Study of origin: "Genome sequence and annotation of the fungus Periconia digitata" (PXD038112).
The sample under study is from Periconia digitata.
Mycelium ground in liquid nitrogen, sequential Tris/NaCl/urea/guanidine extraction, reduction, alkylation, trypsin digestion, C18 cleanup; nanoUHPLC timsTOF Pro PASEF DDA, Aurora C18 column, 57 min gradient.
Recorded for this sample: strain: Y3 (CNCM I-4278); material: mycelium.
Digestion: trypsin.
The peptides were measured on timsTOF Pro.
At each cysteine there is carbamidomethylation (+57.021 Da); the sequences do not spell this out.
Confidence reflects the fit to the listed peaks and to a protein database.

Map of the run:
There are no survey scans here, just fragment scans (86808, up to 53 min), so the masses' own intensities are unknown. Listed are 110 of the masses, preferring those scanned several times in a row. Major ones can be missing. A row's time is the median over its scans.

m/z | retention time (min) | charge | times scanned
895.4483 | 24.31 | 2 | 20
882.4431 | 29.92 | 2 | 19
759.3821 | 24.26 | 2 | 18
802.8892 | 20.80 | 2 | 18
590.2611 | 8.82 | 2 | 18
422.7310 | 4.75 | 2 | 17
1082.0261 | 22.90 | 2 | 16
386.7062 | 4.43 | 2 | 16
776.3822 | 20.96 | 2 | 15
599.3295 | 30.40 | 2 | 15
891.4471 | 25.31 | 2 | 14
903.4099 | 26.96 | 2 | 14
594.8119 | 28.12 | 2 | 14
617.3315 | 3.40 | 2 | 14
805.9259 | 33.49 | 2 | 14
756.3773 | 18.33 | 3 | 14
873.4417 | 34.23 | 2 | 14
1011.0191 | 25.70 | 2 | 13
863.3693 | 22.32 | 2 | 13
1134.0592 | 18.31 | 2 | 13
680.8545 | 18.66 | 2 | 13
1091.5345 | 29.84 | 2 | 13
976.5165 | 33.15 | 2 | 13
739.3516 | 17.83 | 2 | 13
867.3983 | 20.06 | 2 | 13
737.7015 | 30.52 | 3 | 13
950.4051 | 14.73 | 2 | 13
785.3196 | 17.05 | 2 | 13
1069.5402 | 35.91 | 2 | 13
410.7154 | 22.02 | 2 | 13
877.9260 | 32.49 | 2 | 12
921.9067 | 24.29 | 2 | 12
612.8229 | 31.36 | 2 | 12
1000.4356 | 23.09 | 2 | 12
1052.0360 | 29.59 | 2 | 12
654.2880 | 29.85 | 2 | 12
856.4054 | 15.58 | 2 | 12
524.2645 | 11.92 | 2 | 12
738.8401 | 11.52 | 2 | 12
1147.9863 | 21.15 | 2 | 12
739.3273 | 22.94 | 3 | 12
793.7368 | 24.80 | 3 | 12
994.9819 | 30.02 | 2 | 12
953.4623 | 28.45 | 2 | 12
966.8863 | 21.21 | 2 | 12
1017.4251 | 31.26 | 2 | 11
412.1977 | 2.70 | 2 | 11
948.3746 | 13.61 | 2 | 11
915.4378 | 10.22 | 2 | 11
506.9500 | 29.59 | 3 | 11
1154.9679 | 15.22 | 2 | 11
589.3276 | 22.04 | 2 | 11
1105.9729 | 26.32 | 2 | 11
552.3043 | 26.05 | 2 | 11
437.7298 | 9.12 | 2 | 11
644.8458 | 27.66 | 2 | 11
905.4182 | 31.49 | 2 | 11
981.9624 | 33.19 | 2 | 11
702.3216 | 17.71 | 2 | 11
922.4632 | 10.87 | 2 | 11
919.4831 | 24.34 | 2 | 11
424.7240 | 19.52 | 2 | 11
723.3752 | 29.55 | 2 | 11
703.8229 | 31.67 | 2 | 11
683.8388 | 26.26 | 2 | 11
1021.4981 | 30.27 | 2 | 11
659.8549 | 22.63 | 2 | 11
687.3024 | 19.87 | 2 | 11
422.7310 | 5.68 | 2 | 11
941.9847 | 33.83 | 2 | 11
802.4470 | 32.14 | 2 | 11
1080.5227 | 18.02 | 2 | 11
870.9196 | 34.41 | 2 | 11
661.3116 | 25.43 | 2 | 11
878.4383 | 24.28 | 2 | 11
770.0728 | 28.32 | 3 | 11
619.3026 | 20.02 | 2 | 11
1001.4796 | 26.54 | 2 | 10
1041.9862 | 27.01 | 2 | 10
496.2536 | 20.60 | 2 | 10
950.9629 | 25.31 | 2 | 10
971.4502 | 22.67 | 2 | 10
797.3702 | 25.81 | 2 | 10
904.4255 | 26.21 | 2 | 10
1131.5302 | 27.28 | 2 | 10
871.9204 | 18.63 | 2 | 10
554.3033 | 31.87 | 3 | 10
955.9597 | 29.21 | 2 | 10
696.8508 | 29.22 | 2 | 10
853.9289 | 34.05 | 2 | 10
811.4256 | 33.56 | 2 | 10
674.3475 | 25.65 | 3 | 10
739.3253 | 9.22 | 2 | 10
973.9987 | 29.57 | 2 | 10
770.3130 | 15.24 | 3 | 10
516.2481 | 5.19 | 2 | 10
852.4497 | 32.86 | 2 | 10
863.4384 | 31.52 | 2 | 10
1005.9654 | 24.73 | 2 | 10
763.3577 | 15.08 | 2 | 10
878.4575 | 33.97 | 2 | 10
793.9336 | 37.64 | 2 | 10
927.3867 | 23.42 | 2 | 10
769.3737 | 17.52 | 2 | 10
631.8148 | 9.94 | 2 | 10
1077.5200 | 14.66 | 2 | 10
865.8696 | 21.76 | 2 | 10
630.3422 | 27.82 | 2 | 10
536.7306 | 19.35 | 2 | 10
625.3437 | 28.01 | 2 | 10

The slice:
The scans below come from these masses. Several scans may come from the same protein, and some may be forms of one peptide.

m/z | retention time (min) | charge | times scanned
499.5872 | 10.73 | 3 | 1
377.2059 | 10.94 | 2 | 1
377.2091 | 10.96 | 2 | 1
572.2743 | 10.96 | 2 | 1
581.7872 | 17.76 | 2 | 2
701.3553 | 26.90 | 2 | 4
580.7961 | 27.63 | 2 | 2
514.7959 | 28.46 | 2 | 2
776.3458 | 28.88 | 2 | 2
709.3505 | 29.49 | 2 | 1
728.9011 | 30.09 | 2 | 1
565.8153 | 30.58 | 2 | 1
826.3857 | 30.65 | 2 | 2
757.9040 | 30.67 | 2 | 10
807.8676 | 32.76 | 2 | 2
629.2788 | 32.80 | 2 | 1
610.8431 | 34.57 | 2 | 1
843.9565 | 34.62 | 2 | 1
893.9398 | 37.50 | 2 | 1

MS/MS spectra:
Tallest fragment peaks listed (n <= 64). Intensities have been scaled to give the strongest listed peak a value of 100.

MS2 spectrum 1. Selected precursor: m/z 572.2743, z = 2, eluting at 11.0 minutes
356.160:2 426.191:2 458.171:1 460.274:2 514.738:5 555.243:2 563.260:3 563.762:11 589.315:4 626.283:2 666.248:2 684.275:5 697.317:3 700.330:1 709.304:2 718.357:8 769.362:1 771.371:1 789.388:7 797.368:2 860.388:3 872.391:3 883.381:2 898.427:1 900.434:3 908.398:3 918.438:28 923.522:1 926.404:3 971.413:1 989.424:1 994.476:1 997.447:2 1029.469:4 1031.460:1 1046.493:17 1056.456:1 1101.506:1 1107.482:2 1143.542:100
Possible identities: {"PQEAEELEAK": "99%"}
From: Lon protease homolog, mitochondrial (PIM1, A0A9W4UK69)
Assigned peaks:
ion	m/z
precursor	1143.54
y8	918.44
y9	1046.49
precursor-NH3²⁺	563.76
y6	718.36
y7	789.39
y9-H2O²⁺	514.74
b6	684.28
y9-NH3	1029.47
y5	589.32
precursor-H2O²⁺	563.26
b8	926.40
b8-H2O	908.40
y8-H2O	900.43
b7	797.37
b5	555.24
b4	426.19
b9	997.45
y4	460.27
y7-H2O	771.37
a7	769.36

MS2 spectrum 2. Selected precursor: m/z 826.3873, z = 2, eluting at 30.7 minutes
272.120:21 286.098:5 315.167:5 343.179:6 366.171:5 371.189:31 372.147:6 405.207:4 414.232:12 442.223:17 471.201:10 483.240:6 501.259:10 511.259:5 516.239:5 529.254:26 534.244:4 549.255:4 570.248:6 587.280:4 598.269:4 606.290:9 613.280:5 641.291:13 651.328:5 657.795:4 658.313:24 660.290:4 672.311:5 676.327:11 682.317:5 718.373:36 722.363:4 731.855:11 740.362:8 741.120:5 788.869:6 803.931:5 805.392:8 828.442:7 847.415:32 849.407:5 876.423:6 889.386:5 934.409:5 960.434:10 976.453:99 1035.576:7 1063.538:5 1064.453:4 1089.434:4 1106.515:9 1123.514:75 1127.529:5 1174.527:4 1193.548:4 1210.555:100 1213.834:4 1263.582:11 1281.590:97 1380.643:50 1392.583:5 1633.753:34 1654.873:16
Possible identities: {"GDVVASFEENSADALK": "99%"}
From: Lon protease homolog, mitochondrial (PIM1, A0A9W4UK69)
Assigned peaks:
ion	m/z
y11	1210.56
y9	976.45
y12	1281.59
y10	1123.51
y13	1380.64
y7	718.37
y8	847.42
b4	371.19
b6	529.25
b7-H2O	658.31
b3	272.12
b5	442.22
y12²⁺	641.29
a5	414.23
y14-NH3²⁺	731.86
y12-H2O	1263.58
b7	676.33
a6	501.26
y10-NH3	1106.52
y14²⁺	740.36
y15-H2O²⁺	788.87
y13-NH3²⁺	682.32
b6-H2O	511.26
b14	1392.58
b9	934.41
internal-VASF	405.21
y11-NH3	1193.55

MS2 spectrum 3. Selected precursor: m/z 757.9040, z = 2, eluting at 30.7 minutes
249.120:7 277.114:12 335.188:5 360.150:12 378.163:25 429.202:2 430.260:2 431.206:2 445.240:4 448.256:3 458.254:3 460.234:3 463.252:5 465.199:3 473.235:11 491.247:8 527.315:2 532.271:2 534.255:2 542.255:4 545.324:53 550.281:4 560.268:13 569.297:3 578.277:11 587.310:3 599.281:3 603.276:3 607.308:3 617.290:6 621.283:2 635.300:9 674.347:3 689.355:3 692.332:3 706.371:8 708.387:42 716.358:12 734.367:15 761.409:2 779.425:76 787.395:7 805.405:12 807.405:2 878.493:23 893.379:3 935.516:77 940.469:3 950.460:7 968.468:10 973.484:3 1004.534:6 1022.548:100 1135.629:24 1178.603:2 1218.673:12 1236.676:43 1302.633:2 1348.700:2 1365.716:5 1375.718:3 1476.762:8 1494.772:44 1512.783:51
Possible identities: {"IVTDLGEDVLPESK": "60%"}
From: Lon protease homolog, mitochondrial (PIM1, A0A9W4UK69), if the peptide is right
Assigned peaks:
ion	m/z
y9	973.48
y4	460.23
y12	1302.63
Probably co-isolated: FETLSGVAYPITSK/2 at m/z 756.90, with b3 378.16, b4 491.25, b6 635.30, b7 734.37, y7 779.43, b8 805.41, y8 878.49, y9 935.52, b9 968.47, y10 1022.55, y11 1135.63, b11 1178.60, y12 1236.68

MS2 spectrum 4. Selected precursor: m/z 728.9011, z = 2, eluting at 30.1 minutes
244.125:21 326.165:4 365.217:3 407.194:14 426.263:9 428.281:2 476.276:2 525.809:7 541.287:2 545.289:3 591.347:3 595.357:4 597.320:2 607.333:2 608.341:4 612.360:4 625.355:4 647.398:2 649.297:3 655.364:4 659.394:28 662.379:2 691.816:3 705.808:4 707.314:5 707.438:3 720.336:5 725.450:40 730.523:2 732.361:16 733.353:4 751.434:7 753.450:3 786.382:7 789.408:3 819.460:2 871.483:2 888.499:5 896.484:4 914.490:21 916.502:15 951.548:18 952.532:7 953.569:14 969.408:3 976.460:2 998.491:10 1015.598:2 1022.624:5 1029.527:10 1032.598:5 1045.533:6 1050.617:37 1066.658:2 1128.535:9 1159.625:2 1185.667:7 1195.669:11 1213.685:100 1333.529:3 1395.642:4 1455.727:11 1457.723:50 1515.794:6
Possible identities: {"SLVKPSIPEVYPQ": "99%"}
From: Lon protease homolog, mitochondrial (PIM1, A0A9W4UK69)
Assigned peaks:
ion	m/z
b11	1213.69
b7	725.45
b10	1050.62
y2	244.13
b9	951.55
y6	732.36
y3	407.19
b11-H2O	1195.67
y9	1029.53
b10²⁺	525.81
a10	1022.62
b10-H2O	1032.60
b6	612.36
b7-H2O	707.44
b9²⁺	476.28
b4	428.28
b11²⁺	607.33

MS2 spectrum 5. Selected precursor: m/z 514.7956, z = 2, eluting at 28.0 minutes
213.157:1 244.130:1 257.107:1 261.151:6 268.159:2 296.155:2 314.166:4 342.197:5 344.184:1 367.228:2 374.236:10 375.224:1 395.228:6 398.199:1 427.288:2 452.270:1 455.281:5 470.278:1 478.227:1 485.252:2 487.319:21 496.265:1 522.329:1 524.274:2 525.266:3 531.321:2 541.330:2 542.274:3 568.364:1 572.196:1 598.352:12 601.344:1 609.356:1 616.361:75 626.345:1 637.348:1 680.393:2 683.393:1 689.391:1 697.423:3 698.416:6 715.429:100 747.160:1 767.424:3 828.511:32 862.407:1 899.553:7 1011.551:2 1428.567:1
Possible identities: {"EAIVELINK": "99%"}
From: Lon protease homolog, mitochondrial (PIM1, A0A9W4UK69)
Assigned peaks:
ion	m/z
y6	715.43
y5	616.36
y7	828.51
y4	487.32
y5-H2O	598.35
y3	374.24
y8	899.55
y2	261.15
b4-H2O	395.23
internal-IVE	342.20
internal-IVEL	455.28
b3	314.17
y6-H2O	697.42
b5	542.27
b3-H2O	296.16
b6-H2O	637.35
internal-IV	213.16
y2-NH3	244.13

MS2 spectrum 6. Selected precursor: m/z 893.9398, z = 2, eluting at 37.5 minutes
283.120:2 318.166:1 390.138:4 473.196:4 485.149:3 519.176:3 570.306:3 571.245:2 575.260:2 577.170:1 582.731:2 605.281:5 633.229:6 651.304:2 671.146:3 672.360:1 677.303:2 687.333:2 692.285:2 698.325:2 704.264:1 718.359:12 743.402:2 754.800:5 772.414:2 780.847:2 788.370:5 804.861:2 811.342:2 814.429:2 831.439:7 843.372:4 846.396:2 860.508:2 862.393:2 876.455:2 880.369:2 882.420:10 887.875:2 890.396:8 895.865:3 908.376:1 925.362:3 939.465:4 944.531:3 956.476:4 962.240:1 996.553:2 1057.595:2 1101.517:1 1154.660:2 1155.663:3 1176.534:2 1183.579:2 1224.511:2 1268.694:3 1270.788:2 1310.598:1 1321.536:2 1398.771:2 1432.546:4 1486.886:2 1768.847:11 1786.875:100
Possible identities: {"CQTENPLILIDEVDK": "99%"}
From: Lon protease homolog, mitochondrial (PIM1, A0A9W4UK69)
Assigned peaks:
ion	m/z
precursor	1786.88
y6	718.36
y7	831.44
b5	633.23
y5	605.28
b7	843.37
b3	390.14
y10 iso1	1155.66
y11	1268.69
y8	944.53
y7-NH3	814.43
y10	1154.66
y9	1057.60

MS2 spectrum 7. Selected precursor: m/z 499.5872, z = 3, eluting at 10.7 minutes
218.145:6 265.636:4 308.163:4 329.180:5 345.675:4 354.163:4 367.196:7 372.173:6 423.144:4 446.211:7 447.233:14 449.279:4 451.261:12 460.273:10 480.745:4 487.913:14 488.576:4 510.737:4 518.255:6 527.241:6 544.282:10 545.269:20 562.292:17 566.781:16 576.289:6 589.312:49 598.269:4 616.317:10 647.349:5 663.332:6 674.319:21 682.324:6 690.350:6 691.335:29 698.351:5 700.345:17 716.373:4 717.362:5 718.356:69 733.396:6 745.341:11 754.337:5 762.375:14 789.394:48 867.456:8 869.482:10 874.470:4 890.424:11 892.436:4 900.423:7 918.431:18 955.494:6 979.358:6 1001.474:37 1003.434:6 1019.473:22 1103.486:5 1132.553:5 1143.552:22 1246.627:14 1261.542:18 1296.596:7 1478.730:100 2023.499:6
Against scan 1, the neutral mass is about 353.21 Da heavier. Recurring here: scan 1's y4, y5, y6, y7 and y8.
Possible identities: {"QPKPQEAEELEAK": "99%"}
From: Lon protease homolog, mitochondrial (PIM1, A0A9W4UK69)
Assigned peaks:
ion	m/z
y6	718.36
y5	589.31
y7	789.39
b6-NH3	691.34
b9-H2O	1019.47
y10	1143.55
y8	918.43
b5-NH3	562.29
y6-H2O	700.35
b10-H2O²⁺	566.78
b7-NH3	762.38
b4	451.26
b8-H2O	890.42
y4	460.27
y8-H2O	900.42
b8-NH3²⁺	446.21
internal-EEL	372.17
b6-H2O	690.35
y2	218.15
y3-H2O	329.18
b10-H2O	1132.55
b9-NH3²⁺	510.74
b6-H2O²⁺	345.68
internal-EEL-H2O	354.16

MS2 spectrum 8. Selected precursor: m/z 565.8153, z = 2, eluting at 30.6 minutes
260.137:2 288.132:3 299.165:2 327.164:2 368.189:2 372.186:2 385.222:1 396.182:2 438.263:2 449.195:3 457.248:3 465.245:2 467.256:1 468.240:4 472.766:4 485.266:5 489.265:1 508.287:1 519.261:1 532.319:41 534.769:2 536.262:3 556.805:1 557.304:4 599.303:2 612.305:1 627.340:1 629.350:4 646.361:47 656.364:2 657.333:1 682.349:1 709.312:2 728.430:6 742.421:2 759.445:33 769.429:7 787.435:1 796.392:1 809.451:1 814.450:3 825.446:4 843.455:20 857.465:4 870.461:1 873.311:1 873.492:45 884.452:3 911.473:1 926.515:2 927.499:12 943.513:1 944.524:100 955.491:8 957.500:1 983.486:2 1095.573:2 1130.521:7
Possible identities: {"SVANLNPLFR": "99%"}
From: Lon protease homolog, mitochondrial (PIM1, A0A9W4UK69)
Assigned peaks:
ion	m/z
y8	944.52
y5	646.36
y7	873.49
y4	532.32
y6	759.45
y8-NH3	927.50
b5	485.27
precursor-NH3²⁺	557.30
y8²⁺	472.77
b5-NH3	468.24
b6	599.30
b4	372.19
y6-NH3	742.42
b8	809.45
b5-H2O	467.26
precursor-H2O²⁺	556.81

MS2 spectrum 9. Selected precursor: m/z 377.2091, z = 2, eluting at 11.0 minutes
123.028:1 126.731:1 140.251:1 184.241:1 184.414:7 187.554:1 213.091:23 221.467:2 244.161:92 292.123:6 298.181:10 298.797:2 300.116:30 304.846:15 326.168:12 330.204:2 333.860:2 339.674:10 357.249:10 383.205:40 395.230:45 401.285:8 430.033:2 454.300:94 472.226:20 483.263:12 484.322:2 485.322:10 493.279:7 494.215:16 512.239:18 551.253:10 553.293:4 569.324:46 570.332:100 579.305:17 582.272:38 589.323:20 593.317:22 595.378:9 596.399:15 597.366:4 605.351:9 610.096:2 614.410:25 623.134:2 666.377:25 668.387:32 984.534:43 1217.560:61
Possible identities: {"SPDPIPK": "99%"}
From: Lon protease homolog, mitochondrial (PIM1, A0A9W4UK69)
Assigned peaks:
ion	m/z
y4	454.30
y2	244.16
y5	569.32
b3	300.12
y6	666.38
internal-DPI	326.17
y3	357.25

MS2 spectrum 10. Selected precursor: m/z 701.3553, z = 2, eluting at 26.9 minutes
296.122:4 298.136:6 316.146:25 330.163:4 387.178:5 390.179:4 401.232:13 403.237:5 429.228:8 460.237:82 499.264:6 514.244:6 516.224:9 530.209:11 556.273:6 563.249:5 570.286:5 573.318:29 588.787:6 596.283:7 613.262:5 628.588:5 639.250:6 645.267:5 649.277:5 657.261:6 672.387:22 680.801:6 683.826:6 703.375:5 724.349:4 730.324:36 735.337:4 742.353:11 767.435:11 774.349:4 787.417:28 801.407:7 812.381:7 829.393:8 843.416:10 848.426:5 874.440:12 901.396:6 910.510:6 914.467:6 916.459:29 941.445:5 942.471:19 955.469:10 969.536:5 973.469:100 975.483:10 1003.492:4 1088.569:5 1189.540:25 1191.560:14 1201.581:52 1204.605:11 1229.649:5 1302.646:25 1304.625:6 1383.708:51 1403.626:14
Possible identities: {"VTDLGEDVLPESK": "99%"}
From: Lon protease homolog, mitochondrial (PIM1, A0A9W4UK69)
Assigned peaks:
ion	m/z
y9	973.47
y4	460.24
y11	1201.58
b7	730.32
y8	916.46
y5	573.32
y7	787.42
y12	1302.65
b3	316.15
y6	672.39
b9	942.47
y9-H2O	955.47
b8	829.39
b4	429.23
b3-H2O	298.14
internal-TDL	330.16

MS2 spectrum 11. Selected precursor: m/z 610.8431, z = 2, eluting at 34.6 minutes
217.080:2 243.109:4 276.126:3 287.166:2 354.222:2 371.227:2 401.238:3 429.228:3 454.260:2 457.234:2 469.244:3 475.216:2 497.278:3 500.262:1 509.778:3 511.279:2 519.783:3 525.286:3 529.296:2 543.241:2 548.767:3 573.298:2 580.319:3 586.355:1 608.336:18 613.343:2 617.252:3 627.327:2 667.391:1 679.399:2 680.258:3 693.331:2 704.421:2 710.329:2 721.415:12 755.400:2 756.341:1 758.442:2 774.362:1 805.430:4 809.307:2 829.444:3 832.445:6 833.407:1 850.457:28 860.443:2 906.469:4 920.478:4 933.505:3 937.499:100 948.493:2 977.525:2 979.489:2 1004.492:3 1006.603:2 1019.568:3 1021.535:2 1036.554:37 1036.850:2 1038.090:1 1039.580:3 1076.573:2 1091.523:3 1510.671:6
Possible identities: {"ALVSEIVNTFK": "99%"}
From: Lon protease homolog, mitochondrial (PIM1, A0A9W4UK69)
Assigned peaks:
ion	m/z
y8	937.50
y9	1036.55
y7	850.46
y5	608.34
y6	721.42
y7-H2O	832.45
y8-NH3	920.48
y8²⁺	469.24
y9-H2O²⁺	509.78
internal-LVSE	429.23
internal-SE	217.08
b6	613.34
b4	371.23
b5	500.26

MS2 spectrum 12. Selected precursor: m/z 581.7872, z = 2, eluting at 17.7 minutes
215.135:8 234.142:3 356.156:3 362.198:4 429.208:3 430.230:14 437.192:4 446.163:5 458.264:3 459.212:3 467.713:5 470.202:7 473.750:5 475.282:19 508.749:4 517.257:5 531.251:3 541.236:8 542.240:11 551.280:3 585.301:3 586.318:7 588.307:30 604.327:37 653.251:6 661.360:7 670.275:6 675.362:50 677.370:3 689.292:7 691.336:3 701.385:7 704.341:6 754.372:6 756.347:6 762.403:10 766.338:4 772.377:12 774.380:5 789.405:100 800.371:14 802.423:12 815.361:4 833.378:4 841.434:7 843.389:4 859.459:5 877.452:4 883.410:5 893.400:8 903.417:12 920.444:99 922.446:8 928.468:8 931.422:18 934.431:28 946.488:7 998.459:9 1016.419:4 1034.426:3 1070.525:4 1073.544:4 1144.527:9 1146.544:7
Possible identities: {"ELMNAELQSK": "99%"}
From: Lon protease homolog, mitochondrial (PIM1, A0A9W4UK69)
Assigned peaks:
ion	m/z
y7	789.41
y8	920.44
y6	675.36
y5	604.33
y4	475.28
y7-NH3	772.38
y8-NH3	903.42
b9-H2O	998.46
a2	215.14
b5-H2O	541.24
b4-H2O	470.20
y5-H2O	586.32
b6-H2O	670.28
y3	362.20
y9-NH3²⁺	508.75
b3-H2O	356.16
y4-NH3	458.26
y2	234.14

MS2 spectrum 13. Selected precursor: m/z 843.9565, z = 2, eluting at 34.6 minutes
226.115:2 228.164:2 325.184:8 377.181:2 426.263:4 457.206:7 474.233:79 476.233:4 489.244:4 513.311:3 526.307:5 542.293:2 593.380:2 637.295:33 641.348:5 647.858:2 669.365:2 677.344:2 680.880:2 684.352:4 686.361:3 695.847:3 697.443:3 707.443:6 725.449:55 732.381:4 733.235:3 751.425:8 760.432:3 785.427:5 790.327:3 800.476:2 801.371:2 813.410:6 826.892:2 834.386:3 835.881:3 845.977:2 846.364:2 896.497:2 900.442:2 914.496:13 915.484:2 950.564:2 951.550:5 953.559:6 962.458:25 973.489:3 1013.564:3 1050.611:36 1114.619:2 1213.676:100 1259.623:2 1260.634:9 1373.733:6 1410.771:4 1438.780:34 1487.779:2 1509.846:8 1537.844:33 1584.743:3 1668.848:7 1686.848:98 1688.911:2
Compared with scan 4, this peptide measures about 230.11 Da heavier. The peaks in common include scan 4's b7, b9, b10 and b11. Moved by the same mass: scan 4's y2 to 474.23 (y4 here), y3 to 637.30 (y5 here), y6 to 962.46 (y8 here), y9 to 1259.62 (y11 here).
Possible identities: {"SLVKPSIPEVYPQVM": "99%"}
From: Lon protease homolog, mitochondrial (PIM1, A0A9W4UK69)
Assigned peaks:
ion	m/z
b11	1213.68
y4	474.23
b7	725.45
b10	1050.61
b13	1438.78
b14	1537.84
y5	637.30
y8	962.46
a14	1509.85
internal-PQV	325.18
y4-NH3	457.21
b7-H2O	707.44
b9	951.55
y11	1259.62
internal-PQ	226.12
y3	377.18

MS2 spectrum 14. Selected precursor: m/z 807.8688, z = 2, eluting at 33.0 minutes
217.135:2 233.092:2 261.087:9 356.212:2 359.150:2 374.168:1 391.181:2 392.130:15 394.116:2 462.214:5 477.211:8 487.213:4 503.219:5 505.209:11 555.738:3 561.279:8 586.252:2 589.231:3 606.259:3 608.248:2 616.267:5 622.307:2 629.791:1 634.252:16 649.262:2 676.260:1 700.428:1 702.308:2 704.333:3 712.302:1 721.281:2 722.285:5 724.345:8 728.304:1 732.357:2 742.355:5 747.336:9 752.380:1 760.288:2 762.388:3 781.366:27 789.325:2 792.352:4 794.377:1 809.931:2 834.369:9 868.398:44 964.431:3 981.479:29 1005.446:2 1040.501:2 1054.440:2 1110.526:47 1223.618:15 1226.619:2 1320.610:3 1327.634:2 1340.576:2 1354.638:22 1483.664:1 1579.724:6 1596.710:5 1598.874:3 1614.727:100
Possible identities: {"MEMIELSGYVADEK": "99%"}
From: Lon protease homolog, mitochondrial (PIM1, A0A9W4UK69)
Assigned peaks:
ion	m/z
precursor	1614.73
y10	1110.53
y8	868.40
y9	981.48
y7	781.37
y12	1354.64
b5	634.25
y11	1223.62
b3	392.13
b4	505.21
b7	834.37
b6	747.34
b2	261.09
y6	724.35
y5	561.28
y4	462.21
y13²⁺	742.36
a5	606.26
a2	233.09
b9	1054.44
y3	391.18
internal-IEL	356.21
y13	1483.66
internal-EMI	374.17

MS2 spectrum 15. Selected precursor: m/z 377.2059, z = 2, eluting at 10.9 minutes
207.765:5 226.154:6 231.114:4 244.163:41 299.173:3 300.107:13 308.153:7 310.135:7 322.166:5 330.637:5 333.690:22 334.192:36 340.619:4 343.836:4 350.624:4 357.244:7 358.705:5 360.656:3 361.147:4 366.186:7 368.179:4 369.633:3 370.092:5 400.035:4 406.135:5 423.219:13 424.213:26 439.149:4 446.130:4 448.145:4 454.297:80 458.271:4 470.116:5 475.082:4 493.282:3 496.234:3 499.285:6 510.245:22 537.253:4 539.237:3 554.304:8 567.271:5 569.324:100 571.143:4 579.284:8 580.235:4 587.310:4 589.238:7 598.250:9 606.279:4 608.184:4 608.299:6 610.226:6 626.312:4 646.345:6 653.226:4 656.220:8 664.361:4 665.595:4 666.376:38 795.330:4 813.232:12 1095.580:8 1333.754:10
The same precursor as scan 9 and at about the same time. Recurring here: that scan's y2, y3, y4, y5 and y6.
Possible identities: {"SPDPIPK": "99%"}
From: Lon protease homolog, mitochondrial (PIM1, A0A9W4UK69)
Assigned peaks:
ion	m/z
y5	569.32
y4	454.30
y2	244.16
y6	666.38
y6²⁺	333.69
b5	510.25
internal-PDPI	423.22
y3	357.24
internal-PDP	310.14
y2-H2O	226.15

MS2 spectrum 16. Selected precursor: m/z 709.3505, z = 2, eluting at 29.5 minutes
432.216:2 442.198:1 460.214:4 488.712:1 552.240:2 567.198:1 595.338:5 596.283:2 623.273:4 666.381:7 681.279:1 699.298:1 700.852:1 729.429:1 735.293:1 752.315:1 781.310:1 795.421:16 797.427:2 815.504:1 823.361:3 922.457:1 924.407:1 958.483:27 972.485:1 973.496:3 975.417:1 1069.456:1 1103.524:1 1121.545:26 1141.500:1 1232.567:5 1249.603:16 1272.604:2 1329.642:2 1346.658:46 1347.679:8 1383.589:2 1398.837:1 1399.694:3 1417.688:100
Possible identities: {"APQYYEATSFLK": "99%"}
From: Lon protease homolog, mitochondrial (PIM1, A0A9W4UK69)
Assigned peaks:
ion	m/z
precursor	1417.69
y11	1346.66
y8	958.48
y9	1121.55
y7	795.42
y10	1249.60
y6	666.38
y10-NH3	1232.57
y5	595.34
b4	460.21
b5	623.27
b7	823.36
y11-NH3	1329.64
internal-PQYY	552.24
b6-NH3	735.29
b6	752.32
b8	924.41
y9-H2O	1103.52
b4-H2O	442.20

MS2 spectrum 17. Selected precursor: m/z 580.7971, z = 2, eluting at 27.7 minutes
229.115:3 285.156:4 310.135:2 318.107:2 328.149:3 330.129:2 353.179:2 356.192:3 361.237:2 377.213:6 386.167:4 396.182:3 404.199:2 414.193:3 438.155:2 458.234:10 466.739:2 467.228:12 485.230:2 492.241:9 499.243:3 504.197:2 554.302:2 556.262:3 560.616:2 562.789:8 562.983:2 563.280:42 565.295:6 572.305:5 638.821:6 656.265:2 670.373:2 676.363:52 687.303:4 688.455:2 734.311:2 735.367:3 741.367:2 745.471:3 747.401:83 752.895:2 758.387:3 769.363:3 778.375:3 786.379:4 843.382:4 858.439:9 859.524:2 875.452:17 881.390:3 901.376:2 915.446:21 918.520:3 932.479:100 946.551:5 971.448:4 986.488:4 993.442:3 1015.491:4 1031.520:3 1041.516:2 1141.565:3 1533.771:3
Possible identities: {"EVGQAIADMVK": "99%"}
From: Lon protease homolog, mitochondrial (PIM1, A0A9W4UK69)
Assigned peaks:
ion	m/z
y9	932.48
y7	747.40
y6	676.36
y5	563.28
y9-NH3	915.45
y8	875.45
b5-H2O	467.23
y9-NH3²⁺	458.23
y8-NH3	858.44
y4	492.24
y3	377.21
b4-H2O	396.18
b4	414.19
b2	229.12
internal-ADM	318.11
b5	485.23
y9²⁺	466.74

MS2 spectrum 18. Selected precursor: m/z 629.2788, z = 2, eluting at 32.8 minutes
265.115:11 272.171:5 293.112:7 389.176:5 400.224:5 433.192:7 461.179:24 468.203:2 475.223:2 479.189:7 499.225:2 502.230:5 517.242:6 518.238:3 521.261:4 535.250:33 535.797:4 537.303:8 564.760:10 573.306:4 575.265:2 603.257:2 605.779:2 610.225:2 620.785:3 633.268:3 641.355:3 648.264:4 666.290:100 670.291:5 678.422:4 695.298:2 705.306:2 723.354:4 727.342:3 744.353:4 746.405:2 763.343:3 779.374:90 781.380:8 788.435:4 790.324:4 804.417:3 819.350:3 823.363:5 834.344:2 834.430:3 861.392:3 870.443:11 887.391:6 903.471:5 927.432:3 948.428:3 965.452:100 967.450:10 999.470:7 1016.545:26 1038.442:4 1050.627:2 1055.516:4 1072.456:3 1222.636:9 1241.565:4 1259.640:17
Possible identities: {"EYWLMEQMK": "99%"}
From: Lon protease homolog, mitochondrial (PIM1, A0A9W4UK69)
Assigned peaks:
ion	m/z
y5	666.29
y7	965.45
y6	779.37
y4	535.25
b3-H2O	461.18
a2	265.12
y8²⁺	564.76
b3	479.19
b2	293.11
y4-H2O	517.24
internal-LMEQ	502.23
y7-NH3	948.43
b6-H2O	834.34
b5-H2O	705.31

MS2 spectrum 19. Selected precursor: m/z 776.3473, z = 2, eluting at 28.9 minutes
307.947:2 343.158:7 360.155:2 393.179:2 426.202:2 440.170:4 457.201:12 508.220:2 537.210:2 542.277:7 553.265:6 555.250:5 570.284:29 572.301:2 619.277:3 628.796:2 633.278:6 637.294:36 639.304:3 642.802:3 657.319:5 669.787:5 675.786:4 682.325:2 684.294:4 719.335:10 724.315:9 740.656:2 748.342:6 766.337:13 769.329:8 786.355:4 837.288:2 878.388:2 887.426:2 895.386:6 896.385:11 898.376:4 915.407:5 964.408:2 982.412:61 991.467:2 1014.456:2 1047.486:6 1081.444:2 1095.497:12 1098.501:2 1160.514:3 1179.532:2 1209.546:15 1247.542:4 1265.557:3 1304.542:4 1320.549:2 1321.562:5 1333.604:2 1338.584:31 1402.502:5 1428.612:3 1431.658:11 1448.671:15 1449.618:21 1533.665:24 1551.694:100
Possible identities: {"NVENLSEEPFDMK": "99%"}
From: Lon protease homolog, mitochondrial (PIM1, A0A9W4UK69)
Assigned peaks:
ion	m/z
precursor	1551.69
y8	982.41
y5	637.29
y11	1338.58
b5	570.28
y10	1209.55
y6	766.34
b4	457.20
y9	1095.50
y12²⁺	719.34
b7-NH3	769.33
b3	343.16
y7	895.39
b5-NH3	553.27
y6-H2O	748.34
b6	657.32
y11-NH3	1321.56
b8	915.41
y11²⁺	669.79
b7	786.36
b8-NH3	898.38
b4-NH3	440.17
y5-H2O	619.28
b6-H2O	639.30
y11-H2O	1320.55
y8-H2O	964.41
y3	393.18
internal-PFD	360.16

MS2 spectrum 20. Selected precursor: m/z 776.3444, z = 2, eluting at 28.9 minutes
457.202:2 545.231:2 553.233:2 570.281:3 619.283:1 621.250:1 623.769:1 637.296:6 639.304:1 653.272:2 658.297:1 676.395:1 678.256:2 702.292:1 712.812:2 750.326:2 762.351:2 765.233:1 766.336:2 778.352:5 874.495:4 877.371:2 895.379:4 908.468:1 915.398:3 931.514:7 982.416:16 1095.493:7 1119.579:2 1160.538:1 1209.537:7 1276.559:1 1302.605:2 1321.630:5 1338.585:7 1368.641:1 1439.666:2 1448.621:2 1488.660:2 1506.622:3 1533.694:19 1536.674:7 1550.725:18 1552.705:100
Same precursor as scan 19 and at about the same time. Recurring here: scan 19's b8, y5, y6, y7, y8, y9, y10 and y11.
Possible identities: {"NVENLSEEPFDMK": "99%"}
From: Lon protease homolog, mitochondrial (PIM1, A0A9W4UK69)
Assigned peaks:
ion	m/z
y8	982.42
y10	1209.54
y11	1338.59
y9	1095.49
y5	637.30
y7	895.38
b8	915.40
b5	570.28
b4	457.20
y6	766.34
y7-H2O	877.37
y5-H2O	619.28
b6-H2O	639.30

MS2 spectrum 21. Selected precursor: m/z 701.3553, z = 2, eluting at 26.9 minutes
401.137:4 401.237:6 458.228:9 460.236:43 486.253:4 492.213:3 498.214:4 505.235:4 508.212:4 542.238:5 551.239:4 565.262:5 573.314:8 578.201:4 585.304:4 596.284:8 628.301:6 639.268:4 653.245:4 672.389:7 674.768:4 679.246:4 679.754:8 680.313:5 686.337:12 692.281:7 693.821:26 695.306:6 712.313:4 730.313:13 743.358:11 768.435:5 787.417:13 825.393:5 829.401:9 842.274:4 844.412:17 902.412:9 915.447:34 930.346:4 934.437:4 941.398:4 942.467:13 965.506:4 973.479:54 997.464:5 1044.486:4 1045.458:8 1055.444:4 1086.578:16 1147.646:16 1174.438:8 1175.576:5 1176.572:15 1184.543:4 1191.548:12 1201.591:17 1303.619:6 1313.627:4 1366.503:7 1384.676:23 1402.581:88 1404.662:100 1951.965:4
The same precursor as scan 10 and at about the same time. The peaks in common include that scan's b8, b9, y4, y5, y6, y7, y9 and y11.
Possible identities: {"VTDLGEDVLPESK": "99%"}
From: Lon protease homolog, mitochondrial (PIM1, A0A9W4UK69)
Assigned peaks:
ion	m/z
y9	973.48
y4	460.24
y11	1201.59
y10	1086.58
b7	730.31
b9	942.47
y7	787.42
b8	829.40
y5	573.31
y6	672.39
b5	486.25
b7-H2O	712.31
y11-NH3	1184.54

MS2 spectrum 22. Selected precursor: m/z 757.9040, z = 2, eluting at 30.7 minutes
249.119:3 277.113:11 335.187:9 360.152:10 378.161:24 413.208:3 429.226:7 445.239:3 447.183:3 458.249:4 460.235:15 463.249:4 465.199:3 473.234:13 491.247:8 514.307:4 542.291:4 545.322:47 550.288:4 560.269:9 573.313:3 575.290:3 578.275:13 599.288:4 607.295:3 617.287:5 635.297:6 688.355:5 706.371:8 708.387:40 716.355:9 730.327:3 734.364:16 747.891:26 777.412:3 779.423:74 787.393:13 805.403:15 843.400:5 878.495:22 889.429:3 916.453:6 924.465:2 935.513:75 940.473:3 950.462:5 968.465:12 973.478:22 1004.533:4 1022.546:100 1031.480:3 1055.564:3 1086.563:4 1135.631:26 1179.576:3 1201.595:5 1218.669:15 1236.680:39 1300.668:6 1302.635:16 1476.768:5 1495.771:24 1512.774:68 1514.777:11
Compared with scan 10, this peptide measures about 113.10 Da heavier. Recurring here: scan 10's y4, y5, y8, y9, y11 and y12. Moved by the same mass: scan 10's b9 to 1055.56 (b10 here).
Possible identities: {"IVTDLGEDVLPESK": "90%"}
From: Lon protease homolog, mitochondrial (PIM1, A0A9W4UK69)
Assigned peaks:
ion	m/z
y9	973.48
y12	1302.64
y4	460.24
precursor	1514.78
b4	429.23
y8	916.45
b8	843.40
y11	1201.60
y10	1086.56
y5	573.31
b10	1055.56
b9-H2O	924.47
Probably co-isolated: FETLSGVAYPITSK/2 at m/z 756.90, with y3 335.19, b3 378.16, b4 491.25, y5 545.32, b5 578.28, b6 635.30, y6 708.39, b7 734.36, y7 779.42, b8 805.40, y8 878.50, y9 935.51, b9 968.47, y10 1022.55, y11 1135.63, y12 1236.68

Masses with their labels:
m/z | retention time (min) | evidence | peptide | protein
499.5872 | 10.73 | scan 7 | QPKPQEAEELEAK | PIM1
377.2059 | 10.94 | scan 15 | SPDPIPK | PIM1
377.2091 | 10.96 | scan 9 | SPDPIPK | PIM1
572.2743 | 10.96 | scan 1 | PQEAEELEAK | PIM1
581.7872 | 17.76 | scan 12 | ELMNAELQSK | PIM1
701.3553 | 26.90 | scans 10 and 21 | VTDLGEDVLPESK | PIM1
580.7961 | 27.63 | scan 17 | EVGQAIADMVK | PIM1
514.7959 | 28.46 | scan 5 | EAIVELINK | PIM1
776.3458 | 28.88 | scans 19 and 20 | NVENLSEEPFDMK | PIM1
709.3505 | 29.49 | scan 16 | APQYYEATSFLK | PIM1
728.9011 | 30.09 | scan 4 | SLVKPSIPEVYPQ | PIM1
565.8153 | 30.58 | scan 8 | SVANLNPLFR | PIM1
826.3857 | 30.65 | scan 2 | GDVVASFEENSADALK | PIM1
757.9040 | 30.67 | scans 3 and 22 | IVTDLGEDVLPESK | PIM1
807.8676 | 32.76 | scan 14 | MEMIELSGYVADEK | PIM1
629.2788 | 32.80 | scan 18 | EYWLMEQMK | PIM1
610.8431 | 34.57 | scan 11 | ALVSEIVNTFK | PIM1
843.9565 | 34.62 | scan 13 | SLVKPSIPEVYPQVM | PIM1
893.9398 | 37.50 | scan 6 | CQTENPLILIDEVDK | PIM1

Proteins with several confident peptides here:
- Scans 1, 2, 4, 5, 6, 7, 8, 9, 10, 11, 12, 13, 14, 15, 16, 17, 18, 19, 20, 21 and 22: 18 peptides of Lon protease homolog, mitochondrial (PIM1, A0A9W4UK69). These scans cover residues 94-106, 109-115, 146-160, 183-193, 296-323, 331-343, 350-370, 429-438, 453-461, 640-654, 713-726, 754-762 and 787-800 of its 1098 residues. Scan 3 may belong here too.